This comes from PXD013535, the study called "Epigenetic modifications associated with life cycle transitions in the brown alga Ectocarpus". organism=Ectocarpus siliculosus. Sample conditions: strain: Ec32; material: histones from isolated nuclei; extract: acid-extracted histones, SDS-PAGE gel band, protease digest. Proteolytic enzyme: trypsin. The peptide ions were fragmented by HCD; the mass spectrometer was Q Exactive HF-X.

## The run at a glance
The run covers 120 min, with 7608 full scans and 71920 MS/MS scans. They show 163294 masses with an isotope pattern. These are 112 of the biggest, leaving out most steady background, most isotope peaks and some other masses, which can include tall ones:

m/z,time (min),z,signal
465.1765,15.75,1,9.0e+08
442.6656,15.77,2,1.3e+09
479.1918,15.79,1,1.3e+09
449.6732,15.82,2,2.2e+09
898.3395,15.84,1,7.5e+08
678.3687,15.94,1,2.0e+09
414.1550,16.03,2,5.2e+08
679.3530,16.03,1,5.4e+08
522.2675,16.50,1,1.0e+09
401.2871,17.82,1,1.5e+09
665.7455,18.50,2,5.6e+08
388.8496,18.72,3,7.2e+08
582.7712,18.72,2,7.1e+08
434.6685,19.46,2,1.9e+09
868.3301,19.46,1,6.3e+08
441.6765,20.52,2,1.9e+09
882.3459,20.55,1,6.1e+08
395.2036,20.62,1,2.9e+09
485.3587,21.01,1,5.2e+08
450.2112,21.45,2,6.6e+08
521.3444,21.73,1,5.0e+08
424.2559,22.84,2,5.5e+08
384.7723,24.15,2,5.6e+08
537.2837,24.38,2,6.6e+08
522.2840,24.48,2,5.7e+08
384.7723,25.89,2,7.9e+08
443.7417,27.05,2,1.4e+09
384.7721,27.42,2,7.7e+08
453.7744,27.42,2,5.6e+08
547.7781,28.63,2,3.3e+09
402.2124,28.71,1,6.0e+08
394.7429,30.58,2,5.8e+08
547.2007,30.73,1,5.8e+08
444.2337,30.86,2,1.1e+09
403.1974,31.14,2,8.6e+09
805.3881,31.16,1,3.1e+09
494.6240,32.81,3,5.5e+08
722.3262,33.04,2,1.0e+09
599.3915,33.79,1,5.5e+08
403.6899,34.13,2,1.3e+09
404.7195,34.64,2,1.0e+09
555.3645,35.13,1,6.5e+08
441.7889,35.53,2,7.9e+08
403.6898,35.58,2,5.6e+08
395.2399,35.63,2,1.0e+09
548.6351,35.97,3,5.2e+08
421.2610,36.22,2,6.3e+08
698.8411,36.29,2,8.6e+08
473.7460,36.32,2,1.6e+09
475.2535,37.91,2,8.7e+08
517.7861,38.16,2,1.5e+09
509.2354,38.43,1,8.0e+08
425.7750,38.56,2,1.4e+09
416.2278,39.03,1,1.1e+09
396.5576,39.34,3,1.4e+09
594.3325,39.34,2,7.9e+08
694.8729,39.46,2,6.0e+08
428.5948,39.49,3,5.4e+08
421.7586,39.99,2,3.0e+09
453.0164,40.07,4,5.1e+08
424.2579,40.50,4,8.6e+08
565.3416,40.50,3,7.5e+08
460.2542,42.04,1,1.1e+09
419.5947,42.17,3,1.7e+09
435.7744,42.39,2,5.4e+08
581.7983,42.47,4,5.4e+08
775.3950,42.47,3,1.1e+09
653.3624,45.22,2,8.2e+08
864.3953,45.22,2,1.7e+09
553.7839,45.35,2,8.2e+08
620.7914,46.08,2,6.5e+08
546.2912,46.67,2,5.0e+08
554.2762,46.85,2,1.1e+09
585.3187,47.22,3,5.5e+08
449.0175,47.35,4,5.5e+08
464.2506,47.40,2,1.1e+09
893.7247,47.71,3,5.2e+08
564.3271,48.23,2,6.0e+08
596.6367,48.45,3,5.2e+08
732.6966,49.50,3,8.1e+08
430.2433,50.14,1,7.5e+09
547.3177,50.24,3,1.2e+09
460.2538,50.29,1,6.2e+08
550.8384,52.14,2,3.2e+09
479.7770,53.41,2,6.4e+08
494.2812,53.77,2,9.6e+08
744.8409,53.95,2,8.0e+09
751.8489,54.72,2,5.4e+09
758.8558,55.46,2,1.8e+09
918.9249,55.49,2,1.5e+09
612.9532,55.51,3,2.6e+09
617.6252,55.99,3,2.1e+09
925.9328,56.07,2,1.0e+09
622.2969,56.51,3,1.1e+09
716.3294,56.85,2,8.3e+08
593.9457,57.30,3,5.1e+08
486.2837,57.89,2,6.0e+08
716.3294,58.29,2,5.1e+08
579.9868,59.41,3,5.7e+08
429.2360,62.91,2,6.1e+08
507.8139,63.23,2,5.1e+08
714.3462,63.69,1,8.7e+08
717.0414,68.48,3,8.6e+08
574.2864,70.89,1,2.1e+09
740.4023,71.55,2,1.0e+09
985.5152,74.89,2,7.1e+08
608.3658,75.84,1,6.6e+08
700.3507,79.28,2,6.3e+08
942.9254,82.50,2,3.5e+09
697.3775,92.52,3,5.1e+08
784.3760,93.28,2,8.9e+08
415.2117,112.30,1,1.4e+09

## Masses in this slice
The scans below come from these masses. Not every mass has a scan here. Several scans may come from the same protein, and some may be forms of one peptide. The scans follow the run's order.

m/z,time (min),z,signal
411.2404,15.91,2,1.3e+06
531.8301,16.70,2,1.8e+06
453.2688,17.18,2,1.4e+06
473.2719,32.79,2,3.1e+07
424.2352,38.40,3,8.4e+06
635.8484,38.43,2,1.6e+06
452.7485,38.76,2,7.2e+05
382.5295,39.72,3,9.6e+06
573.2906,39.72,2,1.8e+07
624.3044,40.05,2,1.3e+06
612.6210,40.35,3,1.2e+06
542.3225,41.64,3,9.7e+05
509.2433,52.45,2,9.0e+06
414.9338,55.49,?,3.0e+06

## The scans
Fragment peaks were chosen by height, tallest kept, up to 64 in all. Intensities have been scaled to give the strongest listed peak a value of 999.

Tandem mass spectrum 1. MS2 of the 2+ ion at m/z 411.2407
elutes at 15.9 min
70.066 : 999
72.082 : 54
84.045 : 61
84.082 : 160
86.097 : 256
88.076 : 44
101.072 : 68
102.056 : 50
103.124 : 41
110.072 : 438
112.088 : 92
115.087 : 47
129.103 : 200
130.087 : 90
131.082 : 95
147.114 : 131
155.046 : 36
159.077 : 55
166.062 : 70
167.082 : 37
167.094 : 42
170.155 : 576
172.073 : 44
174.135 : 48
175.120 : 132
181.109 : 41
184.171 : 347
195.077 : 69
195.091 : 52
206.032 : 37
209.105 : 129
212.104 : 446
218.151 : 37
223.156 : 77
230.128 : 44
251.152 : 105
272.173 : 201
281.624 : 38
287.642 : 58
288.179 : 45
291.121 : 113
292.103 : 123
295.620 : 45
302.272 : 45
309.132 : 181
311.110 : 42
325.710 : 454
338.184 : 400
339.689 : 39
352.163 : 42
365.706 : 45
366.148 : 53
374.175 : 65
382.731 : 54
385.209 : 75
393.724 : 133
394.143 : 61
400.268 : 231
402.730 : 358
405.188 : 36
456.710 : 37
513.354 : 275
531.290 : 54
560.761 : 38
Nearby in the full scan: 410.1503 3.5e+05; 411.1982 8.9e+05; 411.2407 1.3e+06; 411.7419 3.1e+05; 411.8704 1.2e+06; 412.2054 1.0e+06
Best hit: GNHLKPR, probability 0.85; else NGHLPKR, probability 0.15
Different peptides fit this precursor.
Source protein: Large ribosomal subunit protein uL18c (rpl18, D1J737)
Peak labels (best match):
70.066 imm P
84.082 imm K-NH3
86.097 imm L/I
110.072 imm H
112.088 imm R-NH3
155.046 b2-NH3
172.073 b2
175.120 y1
223.156 internal-HL-CO
251.152 internal-HL
272.173 y2
291.121 b3-H2O
292.103 b3-NH3
309.132 b3
325.710 y5 2+
382.731 y6 2+
400.268 y3
402.730 precursor-NH3 2+
405.188 b4-NH3
513.354 y4

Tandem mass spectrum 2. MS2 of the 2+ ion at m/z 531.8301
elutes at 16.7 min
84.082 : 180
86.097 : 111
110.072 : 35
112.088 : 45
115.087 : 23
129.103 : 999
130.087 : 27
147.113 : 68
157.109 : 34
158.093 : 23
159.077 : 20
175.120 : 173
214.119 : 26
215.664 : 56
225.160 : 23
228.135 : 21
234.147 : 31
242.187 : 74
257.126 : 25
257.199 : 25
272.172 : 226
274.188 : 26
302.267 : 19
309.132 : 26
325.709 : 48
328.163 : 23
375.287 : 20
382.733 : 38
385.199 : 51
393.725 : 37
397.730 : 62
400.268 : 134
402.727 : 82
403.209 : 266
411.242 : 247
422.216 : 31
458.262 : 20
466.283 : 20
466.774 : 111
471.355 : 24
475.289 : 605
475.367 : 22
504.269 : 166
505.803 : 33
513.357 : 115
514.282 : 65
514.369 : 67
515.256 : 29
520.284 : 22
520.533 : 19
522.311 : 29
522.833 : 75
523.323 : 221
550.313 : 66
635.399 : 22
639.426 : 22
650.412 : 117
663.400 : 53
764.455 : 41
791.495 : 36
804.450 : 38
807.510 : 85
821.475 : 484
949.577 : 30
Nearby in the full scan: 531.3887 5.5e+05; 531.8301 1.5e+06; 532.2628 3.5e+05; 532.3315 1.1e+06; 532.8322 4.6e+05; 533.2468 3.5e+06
Against scan 1, the neutral mass is about 241.18 Da heavier. Recurring here: that scan's y1, y2, y3, y4, y5 2+ and y6 2+. Moved by the same mass: scan 1's b3 to 550.313 (b5 here).
Best hit: IKGNHLKPR, probability 0.99
Source protein: Large ribosomal subunit protein uL18c (rpl18, D1J737)
Peak labels:
84.082 imm K-NH3
86.097 imm L/I
110.072 imm H
112.088 imm R-NH3
157.109 y1-H2O
158.093 y1-NH3
175.120 y1
225.160 b2-NH3
242.187 b2
272.172 y2
309.132 internal-GNH
325.709 y5 2+
382.733 y6 2+
400.268 y3
402.727 y7-NH3 2+
411.242 y7 2+
422.216 internal-GNHL
466.774 y8-NH3 2+
475.289 y8 2+
513.357 y4
523.323 precursor-NH3 2+
550.313 b5
635.399 a6
650.412 y5
663.400 b6
764.455 y6
791.495 b7
804.450 y7-NH3
821.475 y7
949.577 y8

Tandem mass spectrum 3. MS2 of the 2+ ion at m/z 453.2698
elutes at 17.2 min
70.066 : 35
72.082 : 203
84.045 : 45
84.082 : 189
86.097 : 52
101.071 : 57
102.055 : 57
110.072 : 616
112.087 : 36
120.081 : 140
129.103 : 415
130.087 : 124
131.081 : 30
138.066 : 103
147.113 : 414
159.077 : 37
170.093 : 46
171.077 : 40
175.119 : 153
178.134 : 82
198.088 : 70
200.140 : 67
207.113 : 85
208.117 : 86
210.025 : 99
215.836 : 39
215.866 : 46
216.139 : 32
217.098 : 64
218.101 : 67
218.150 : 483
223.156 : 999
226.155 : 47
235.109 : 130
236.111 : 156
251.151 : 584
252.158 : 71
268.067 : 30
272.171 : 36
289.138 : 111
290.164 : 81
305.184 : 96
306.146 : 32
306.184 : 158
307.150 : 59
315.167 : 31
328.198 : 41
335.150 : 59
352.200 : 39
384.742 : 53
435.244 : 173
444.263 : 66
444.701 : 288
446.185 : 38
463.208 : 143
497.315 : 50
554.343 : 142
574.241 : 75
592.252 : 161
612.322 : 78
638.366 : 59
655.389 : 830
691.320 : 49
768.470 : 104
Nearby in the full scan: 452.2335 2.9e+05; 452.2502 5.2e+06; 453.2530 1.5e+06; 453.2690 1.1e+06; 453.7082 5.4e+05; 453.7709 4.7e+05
Best hit: HITGPKPR, probability 0.99
Source protein: 50S ribosomal protein L35 (Esi_0208_0001, D7FQT0)
Peak labels:
70.066 imm P
84.082 imm K-NH3
86.097 imm L/I
110.072 imm H
112.087 imm R-NH3
131.081 internal-TG-CO
159.077 internal-TG
175.119 y1
223.156 a2
226.155 internal-PK
251.151 b2
272.171 y2
328.198 y6 2+
352.200 b3
384.742 y7 2+
444.263 precursor-H2O 2+
497.315 y4
554.343 y5
638.366 y6-NH3
655.389 y6
768.470 y7

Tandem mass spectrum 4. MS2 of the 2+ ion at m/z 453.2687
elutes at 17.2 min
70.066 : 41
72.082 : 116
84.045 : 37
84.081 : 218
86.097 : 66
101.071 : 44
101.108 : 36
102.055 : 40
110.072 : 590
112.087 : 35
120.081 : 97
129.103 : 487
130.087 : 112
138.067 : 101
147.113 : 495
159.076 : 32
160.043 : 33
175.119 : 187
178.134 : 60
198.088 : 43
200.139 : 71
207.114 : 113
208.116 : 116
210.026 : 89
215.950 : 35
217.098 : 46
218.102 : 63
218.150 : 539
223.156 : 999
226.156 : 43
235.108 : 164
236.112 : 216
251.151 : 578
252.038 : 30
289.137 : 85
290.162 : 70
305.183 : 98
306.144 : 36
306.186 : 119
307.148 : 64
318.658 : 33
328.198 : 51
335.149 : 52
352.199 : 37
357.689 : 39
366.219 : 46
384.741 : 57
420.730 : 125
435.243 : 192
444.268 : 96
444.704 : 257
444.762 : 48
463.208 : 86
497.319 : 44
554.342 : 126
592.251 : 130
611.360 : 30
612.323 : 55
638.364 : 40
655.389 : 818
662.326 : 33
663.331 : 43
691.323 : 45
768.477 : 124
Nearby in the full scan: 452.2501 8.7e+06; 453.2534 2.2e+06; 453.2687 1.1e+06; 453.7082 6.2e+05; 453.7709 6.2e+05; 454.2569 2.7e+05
Same precursor as scan 3 and at about the same time. Shared peaks include that scan's b3, y1, y4, y5, y6, y6 2+, y7 and y7 2+.
Best hit: HITGPKPR, probability 0.99
Source protein: 50S ribosomal protein L35 (Esi_0208_0001, D7FQT0)
Peak labels:
70.066 imm P
84.081 imm K-NH3
86.097 imm L/I
101.108 imm K
110.072 imm H
112.087 imm R-NH3
159.076 internal-TG
175.119 y1
223.156 a2
226.156 internal-PK
251.151 b2
328.198 y6 2+
352.199 b3
384.741 y7 2+
444.268 precursor-H2O 2+
497.319 y4
554.342 y5
638.364 y6-NH3
655.389 y6
768.477 y7

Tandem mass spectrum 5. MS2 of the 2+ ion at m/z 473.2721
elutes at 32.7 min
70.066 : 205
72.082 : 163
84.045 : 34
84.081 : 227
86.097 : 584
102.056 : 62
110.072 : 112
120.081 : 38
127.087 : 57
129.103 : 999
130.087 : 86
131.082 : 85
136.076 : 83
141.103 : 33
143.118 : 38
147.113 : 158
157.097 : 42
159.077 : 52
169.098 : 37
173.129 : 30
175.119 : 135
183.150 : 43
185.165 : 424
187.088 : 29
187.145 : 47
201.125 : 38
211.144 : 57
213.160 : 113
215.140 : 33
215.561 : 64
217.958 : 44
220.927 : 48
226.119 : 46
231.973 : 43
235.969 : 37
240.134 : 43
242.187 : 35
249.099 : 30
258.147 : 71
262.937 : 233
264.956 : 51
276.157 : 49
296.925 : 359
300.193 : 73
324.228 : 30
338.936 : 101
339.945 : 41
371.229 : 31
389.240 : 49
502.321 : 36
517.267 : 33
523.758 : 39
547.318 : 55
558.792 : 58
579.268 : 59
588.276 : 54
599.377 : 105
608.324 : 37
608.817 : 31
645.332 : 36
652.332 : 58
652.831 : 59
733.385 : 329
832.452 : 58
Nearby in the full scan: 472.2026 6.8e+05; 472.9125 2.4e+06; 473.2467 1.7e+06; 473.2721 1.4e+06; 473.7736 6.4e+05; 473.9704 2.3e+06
Best hit: IVGETIGTR, probability 0.40
Source protein: Large ribosomal subunit protein uL18c (rpl18, D1J737), if the peptide is right
Peak labels:
72.082 imm V
84.045 imm E-H2O
86.097 imm L/I
102.056 imm E
175.119 y1
185.165 a2
213.160 b2
242.187 a3
547.318 y5
733.385 y7
832.452 y8

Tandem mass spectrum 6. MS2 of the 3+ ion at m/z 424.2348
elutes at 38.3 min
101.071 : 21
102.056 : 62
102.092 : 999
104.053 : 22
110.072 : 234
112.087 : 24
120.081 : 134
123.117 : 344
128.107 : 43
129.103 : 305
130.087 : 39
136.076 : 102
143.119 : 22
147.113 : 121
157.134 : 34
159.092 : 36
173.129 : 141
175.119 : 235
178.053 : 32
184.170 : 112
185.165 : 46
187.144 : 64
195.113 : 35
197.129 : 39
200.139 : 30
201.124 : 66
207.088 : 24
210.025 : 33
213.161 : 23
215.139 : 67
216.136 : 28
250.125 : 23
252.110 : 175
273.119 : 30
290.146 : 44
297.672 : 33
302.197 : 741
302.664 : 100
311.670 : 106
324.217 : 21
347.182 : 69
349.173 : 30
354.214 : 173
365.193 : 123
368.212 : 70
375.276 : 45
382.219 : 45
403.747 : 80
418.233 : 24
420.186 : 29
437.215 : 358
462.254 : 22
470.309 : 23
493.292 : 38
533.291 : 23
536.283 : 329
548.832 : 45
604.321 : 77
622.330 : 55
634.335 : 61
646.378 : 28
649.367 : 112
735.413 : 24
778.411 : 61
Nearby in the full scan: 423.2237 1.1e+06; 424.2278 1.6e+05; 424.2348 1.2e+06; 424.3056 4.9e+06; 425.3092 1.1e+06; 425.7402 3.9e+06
Best hit: HNIKEIVFDR, probability 0.99
Source protein: Large ribosomal subunit protein uL18c (rpl18, D1J737)
Peak labels:
102.056 imm E
110.072 imm H
112.087 imm R-NH3
120.081 imm F
175.119 y1
252.110 b2
273.119 y2-NH3
290.146 y2
302.664 b5-H2O 2+
311.670 b5 2+
347.182 b3-H2O
365.193 b3
368.212 b6 2+
418.233 precursor-H2O 3+
420.186 y3-NH3
437.215 y3
493.292 b4
536.283 y4
604.321 b5-H2O
622.330 b5
649.367 y5
735.413 b6
778.411 y6

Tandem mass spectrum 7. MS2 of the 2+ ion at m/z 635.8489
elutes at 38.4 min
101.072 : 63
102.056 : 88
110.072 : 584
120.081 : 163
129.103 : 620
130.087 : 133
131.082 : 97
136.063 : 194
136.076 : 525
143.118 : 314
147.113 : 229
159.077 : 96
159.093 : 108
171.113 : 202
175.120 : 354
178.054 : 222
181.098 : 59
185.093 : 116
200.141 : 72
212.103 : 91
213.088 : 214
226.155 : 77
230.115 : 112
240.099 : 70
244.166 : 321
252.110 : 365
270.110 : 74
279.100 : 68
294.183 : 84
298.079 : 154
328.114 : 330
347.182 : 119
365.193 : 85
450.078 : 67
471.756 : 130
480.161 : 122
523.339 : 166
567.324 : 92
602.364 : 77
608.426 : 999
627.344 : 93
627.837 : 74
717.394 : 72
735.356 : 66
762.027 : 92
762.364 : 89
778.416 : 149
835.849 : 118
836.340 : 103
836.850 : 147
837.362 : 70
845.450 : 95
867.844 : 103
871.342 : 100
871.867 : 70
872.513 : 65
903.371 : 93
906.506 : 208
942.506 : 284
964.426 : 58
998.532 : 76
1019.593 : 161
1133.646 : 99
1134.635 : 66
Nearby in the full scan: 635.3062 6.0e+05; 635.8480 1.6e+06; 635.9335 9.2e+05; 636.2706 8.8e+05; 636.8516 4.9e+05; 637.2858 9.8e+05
Same neutral mass as scan 6, in a different charge state and at about the same time. Recurring here: scan 6's b2, b3, y1 and y6.
Best hit: HNIKEIVFDR, probability 0.99
Source protein: Large ribosomal subunit protein uL18c (rpl18, D1J737)
Peak labels:
102.056 imm E
110.072 imm H
120.081 imm F
175.120 y1
252.110 b2
347.182 b3-H2O
365.193 b3
567.324 y9 2+
627.344 precursor-NH3 2+
717.394 b6-H2O
778.416 y6
906.506 y7
1019.593 y8
1133.646 y9

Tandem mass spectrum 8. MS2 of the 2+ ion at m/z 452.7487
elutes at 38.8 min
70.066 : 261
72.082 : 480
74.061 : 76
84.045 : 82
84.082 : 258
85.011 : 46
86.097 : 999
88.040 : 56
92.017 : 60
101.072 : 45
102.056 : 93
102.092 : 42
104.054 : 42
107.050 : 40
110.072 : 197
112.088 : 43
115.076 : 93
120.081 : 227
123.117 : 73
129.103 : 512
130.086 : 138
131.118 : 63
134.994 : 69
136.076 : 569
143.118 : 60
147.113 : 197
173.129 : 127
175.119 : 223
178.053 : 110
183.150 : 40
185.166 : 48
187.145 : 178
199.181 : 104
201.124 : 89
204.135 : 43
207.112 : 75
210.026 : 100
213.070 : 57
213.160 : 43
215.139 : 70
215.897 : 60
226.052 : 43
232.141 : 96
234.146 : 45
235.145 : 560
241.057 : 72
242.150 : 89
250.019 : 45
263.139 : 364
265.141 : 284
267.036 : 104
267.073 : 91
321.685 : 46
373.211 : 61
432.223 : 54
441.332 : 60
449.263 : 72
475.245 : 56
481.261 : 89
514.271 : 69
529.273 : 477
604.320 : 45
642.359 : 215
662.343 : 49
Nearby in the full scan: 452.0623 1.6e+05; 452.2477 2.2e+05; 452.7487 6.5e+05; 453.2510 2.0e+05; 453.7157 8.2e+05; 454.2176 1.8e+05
Best hit: YVLPAEGR, probability 0.70
Source protein: Acetylornithine deacetylase (Esi_0069_0024, D8LRK6), if the peptide is right
Peak labels:
70.066 imm P
72.082 imm V
84.045 imm E-H2O
86.097 imm L/I
102.056 imm E
112.088 imm R-NH3
136.076 imm Y
175.119 y1
185.166 internal-VL-CO
213.160 internal-VL
232.141 y2
235.145 a2
263.139 b2
265.141 y5 2+
321.685 y6 2+
432.223 y4
529.273 y5
642.359 y6

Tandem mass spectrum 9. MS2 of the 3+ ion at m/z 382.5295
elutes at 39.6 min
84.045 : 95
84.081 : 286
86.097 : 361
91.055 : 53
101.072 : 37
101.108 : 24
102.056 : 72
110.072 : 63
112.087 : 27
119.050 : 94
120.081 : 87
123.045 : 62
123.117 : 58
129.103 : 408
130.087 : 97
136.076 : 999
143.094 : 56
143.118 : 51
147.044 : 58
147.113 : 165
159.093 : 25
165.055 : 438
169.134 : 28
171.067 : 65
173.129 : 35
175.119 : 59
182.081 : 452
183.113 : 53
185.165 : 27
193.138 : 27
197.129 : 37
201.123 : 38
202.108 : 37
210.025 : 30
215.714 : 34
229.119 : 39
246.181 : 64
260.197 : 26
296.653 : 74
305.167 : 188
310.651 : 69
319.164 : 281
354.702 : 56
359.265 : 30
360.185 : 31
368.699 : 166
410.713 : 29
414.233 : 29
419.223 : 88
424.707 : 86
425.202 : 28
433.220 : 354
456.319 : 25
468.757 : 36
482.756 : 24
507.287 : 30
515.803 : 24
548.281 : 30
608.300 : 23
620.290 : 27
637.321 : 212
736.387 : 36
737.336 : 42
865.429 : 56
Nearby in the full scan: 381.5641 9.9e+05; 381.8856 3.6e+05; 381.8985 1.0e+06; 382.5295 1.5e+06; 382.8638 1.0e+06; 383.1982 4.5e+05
Best hit: KGQWHVEVY, probability 0.95
Source protein: ferredoxin--NADP(+) reductase (Esi_0238_0041, D7FSR5)
Peak labels:
84.045 imm E-H2O
84.081 imm K-NH3
101.072 imm Q
101.108 a1
102.056 imm E
110.072 imm H
136.076 imm Y
159.093 imm W
182.081 y1
201.123 internal-VE-CO
229.119 internal-VE
310.651 b5-NH3 2+
319.164 b5 2+
360.185 b6-NH3 2+
368.699 b6 2+
424.707 b7-NH3 2+
433.220 b7 2+
482.756 b8 2+
620.290 b5-NH3
637.321 b5
736.387 b6
865.429 b7

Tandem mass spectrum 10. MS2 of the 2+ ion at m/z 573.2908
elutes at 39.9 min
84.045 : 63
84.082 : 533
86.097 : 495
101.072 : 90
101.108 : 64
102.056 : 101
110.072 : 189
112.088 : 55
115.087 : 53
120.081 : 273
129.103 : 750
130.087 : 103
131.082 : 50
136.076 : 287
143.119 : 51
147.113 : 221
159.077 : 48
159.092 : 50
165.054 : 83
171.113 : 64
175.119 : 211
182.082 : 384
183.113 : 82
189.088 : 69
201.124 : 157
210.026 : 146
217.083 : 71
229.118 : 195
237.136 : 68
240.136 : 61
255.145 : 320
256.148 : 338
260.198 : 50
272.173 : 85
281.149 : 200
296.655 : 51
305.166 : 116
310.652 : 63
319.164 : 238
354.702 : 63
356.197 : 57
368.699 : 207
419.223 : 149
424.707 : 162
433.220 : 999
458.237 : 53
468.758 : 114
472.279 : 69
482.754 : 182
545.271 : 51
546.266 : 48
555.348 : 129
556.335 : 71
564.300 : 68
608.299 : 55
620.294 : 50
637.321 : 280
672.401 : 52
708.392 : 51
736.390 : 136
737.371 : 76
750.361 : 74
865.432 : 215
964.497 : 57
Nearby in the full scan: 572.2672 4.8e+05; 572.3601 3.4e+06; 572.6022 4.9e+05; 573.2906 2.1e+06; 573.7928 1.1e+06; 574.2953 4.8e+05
Same neutral mass as scan 9, in a different charge state and at about the same time. The peaks in common include that scan's b5, b5 2+, b6, b6 2+, b7, b7 2+, b8 2+ and y1.
Best hit: KGQWHVEVY, probability 0.95
Source protein: ferredoxin--NADP(+) reductase (Esi_0238_0041, D7FSR5)
Peak labels:
84.045 imm E-H2O
84.082 imm K-NH3
101.072 imm Q
101.108 a1
102.056 imm E
110.072 imm H
136.076 imm Y
159.092 imm W
182.082 y1
281.149 y2
310.652 b5-NH3 2+
319.164 b5 2+
368.699 b6 2+
424.707 b7-NH3 2+
433.220 b7 2+
482.754 b8 2+
620.294 b5-NH3
637.321 b5
708.392 a6
736.390 b6
865.432 b7
964.497 b8

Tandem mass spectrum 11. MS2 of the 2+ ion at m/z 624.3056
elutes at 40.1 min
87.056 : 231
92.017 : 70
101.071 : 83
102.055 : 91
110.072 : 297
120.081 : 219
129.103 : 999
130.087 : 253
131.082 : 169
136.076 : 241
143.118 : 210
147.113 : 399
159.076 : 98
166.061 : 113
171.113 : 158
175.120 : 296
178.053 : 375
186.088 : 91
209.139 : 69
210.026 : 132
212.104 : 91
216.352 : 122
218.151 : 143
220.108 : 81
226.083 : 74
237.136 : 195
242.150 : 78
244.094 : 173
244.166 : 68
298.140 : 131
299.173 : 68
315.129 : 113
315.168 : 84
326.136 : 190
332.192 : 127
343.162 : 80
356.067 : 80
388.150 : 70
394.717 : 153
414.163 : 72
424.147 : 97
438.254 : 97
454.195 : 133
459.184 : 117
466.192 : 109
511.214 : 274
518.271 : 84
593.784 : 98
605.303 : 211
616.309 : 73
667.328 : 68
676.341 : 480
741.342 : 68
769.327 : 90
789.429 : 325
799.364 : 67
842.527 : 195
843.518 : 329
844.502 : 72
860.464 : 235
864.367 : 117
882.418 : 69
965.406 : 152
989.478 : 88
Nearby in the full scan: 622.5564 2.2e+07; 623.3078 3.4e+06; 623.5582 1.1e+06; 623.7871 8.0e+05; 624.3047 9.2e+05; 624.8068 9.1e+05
Best hit: GSNEAIASWNAK, probability 0.99
Source protein: Calnexin (Esi_0130_0015, D7FJ85)
Peak labels:
87.056 imm N
102.055 imm E
129.103 y1-H2O
130.087 y1-NH3
147.113 y1
218.151 y2
315.129 internal-NEA
315.168 y3-NH3
332.192 y3
388.150 b4
459.184 b5
518.271 y4
605.303 y5
676.341 y6
789.429 y7
860.464 y8

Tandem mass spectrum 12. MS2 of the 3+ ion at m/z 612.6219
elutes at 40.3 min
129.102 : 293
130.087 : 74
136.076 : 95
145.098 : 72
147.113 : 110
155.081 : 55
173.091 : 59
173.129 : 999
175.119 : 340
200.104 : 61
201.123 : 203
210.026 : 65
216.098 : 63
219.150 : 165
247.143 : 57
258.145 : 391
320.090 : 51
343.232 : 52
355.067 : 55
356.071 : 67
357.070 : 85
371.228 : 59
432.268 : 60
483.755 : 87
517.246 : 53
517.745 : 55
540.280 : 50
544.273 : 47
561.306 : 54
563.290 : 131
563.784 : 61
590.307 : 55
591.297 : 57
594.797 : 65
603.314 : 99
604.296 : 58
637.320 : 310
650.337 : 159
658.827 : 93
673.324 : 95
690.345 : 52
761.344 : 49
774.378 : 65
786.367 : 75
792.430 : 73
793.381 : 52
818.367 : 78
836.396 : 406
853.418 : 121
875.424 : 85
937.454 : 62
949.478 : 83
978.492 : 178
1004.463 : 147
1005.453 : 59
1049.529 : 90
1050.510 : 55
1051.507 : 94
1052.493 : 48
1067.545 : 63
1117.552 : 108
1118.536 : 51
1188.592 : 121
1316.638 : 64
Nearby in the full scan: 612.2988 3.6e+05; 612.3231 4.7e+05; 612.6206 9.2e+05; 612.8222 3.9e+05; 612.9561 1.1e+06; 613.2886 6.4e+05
Best hit: SLDGM(+15.99)GAALETHPYTEK, probability 0.99
Source protein: Gamma carbonic anhydrase (Esi_0011_0163, D8LCQ8)
Peak labels:
129.102 y1-H2O
130.087 y1-NH3
136.076 imm Y
147.113 y1
173.129 a2
200.104 internal-GAA
201.123 b2
258.145 y2-H2O
320.090 internal-DGM(+15.99)
594.797 y10 2+
637.320 y5
658.827 y12 2+
774.378 y6
786.367 y15-CH4SO 2+
818.367 y15 2+
875.424 y7
1004.463 y8
1117.552 y9
1188.592 y10
1316.638 y12

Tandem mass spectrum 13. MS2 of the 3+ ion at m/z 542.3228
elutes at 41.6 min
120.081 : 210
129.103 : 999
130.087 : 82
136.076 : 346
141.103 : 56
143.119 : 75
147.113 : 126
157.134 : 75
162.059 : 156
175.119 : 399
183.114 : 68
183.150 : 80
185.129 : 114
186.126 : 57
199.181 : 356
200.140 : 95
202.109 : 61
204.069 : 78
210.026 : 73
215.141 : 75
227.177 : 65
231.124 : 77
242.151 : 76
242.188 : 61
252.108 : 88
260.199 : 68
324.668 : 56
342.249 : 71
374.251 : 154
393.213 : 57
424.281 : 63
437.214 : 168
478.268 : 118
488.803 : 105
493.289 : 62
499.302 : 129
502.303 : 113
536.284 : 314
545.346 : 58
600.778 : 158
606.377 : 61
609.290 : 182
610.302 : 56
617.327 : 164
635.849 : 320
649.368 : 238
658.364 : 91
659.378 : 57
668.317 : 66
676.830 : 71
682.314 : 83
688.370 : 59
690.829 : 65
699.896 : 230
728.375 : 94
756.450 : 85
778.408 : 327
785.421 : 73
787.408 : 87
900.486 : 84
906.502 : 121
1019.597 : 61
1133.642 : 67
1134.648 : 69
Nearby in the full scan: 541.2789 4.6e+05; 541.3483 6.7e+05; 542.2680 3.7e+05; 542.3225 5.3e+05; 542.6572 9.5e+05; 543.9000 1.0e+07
Compared with scan 7, this peptide measures about 354.26 Da heavier. Shared peaks include scan 7's y1, y6, y7, y8 and y9. Moved by the same mass: that scan's b2 to 606.377 (b5 here).
Best hit: LLKHNIKEIVFDR, probability 0.99
Source protein: Large ribosomal subunit protein uL18c (rpl18, D1J737)
Peak labels:
120.081 imm F
175.119 y1
199.181 a2
227.177 b2
424.281 b7 2+
437.214 y3
488.803 b8 2+
493.289 internal-LKHN
536.284 y4
545.346 b9 2+
606.377 b5
635.849 y10 2+
649.368 y5
699.896 y11 2+
756.450 y12 2+
778.408 y6
906.502 y7
1019.597 y8
1133.642 y9
1134.648 y9 isotope

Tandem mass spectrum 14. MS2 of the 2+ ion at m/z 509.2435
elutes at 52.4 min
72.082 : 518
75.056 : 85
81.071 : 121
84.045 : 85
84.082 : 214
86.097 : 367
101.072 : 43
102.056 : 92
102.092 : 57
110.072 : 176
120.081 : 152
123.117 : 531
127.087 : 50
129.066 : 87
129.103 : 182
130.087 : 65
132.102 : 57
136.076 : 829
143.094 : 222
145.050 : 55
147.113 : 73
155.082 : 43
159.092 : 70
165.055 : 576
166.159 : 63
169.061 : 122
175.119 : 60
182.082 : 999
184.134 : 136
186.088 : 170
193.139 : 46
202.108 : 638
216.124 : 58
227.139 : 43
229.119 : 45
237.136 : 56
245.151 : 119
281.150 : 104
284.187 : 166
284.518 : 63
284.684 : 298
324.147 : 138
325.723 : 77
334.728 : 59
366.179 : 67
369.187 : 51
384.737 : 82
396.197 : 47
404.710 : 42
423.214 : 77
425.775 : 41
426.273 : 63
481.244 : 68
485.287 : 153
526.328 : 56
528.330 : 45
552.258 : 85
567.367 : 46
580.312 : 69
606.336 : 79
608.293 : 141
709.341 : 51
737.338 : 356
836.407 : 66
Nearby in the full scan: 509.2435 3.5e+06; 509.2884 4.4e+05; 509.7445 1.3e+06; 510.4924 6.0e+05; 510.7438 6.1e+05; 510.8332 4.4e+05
Against scan 9, this peptide measures about 128.09 Da lighter. Recurring here: scan 9's y1. Moved by the same mass: scan 9's b6 to 608.293 (b5 here), b7 to 737.338 (b6 here).
Best hit: GQWHVEVY, probability 0.85
Source protein: ferredoxin--NADP(+) reductase (Esi_0238_0041, D7FSR5)
Peak labels:
72.082 imm V
84.045 imm E-H2O
101.072 imm Q
102.056 imm E
110.072 imm H
136.076 imm Y
159.092 imm W
169.061 b2-NH3
182.082 y1
186.088 b2
281.150 y2
366.179 internal-HVE
423.214 internal-WHV
552.258 internal-WHVE
608.293 b5
709.341 a6
737.338 b6
836.407 b7

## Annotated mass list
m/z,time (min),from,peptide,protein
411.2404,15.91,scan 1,GNHLKPR,rpl18
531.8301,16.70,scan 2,IKGNHLKPR,rpl18
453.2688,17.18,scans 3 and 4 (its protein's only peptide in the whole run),HITGPKPR,50S ribosomal protein L35 (D7FQT0) (rests on one peptide)
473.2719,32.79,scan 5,IVGETIGTR (only a guess),"rpl18, if the peptide is right"
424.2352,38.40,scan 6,HNIKEIVFDR,rpl18
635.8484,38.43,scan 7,HNIKEIVFDR,rpl18
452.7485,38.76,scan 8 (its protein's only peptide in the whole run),YVLPAEGR (uncertain),"Acetylornithine deacetylase (D8LRK6), if the peptide is right (rests on one peptide)"
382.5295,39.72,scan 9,KGQWHVEVY,ferredoxin--NADP(+) reductase (D7FSR5)
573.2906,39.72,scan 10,KGQWHVEVY,ferredoxin--NADP(+) reductase (D7FSR5)
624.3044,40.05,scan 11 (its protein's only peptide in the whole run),GSNEAIASWNAK,Calnexin (D7FJ85) (rests on one peptide)
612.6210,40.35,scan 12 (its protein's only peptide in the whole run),SLDGM(+15.99)GAALETHPYTEK,Gamma carbonic anhydrase (D8LCQ8) (rests on one peptide)
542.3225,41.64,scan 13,LLKHNIKEIVFDR,rpl18
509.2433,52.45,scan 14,GQWHVEVY,ferredoxin--NADP(+) reductase (D7FSR5)
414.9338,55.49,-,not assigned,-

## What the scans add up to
- Scans 1, 2, 6, 7 and 13: 4 peptides of Large ribosomal subunit protein uL18c (rpl18, D1J737). These scans cover residues 9-17 and 74-86 of its 109 residues. Scan 5 may belong here too.
- Scans 9, 10 and 14: 2 peptides of ferredoxin--NADP(+) reductase (Esi_0238_0041, D7FSR5). These scans cover residues 390-398 of its 398 residues.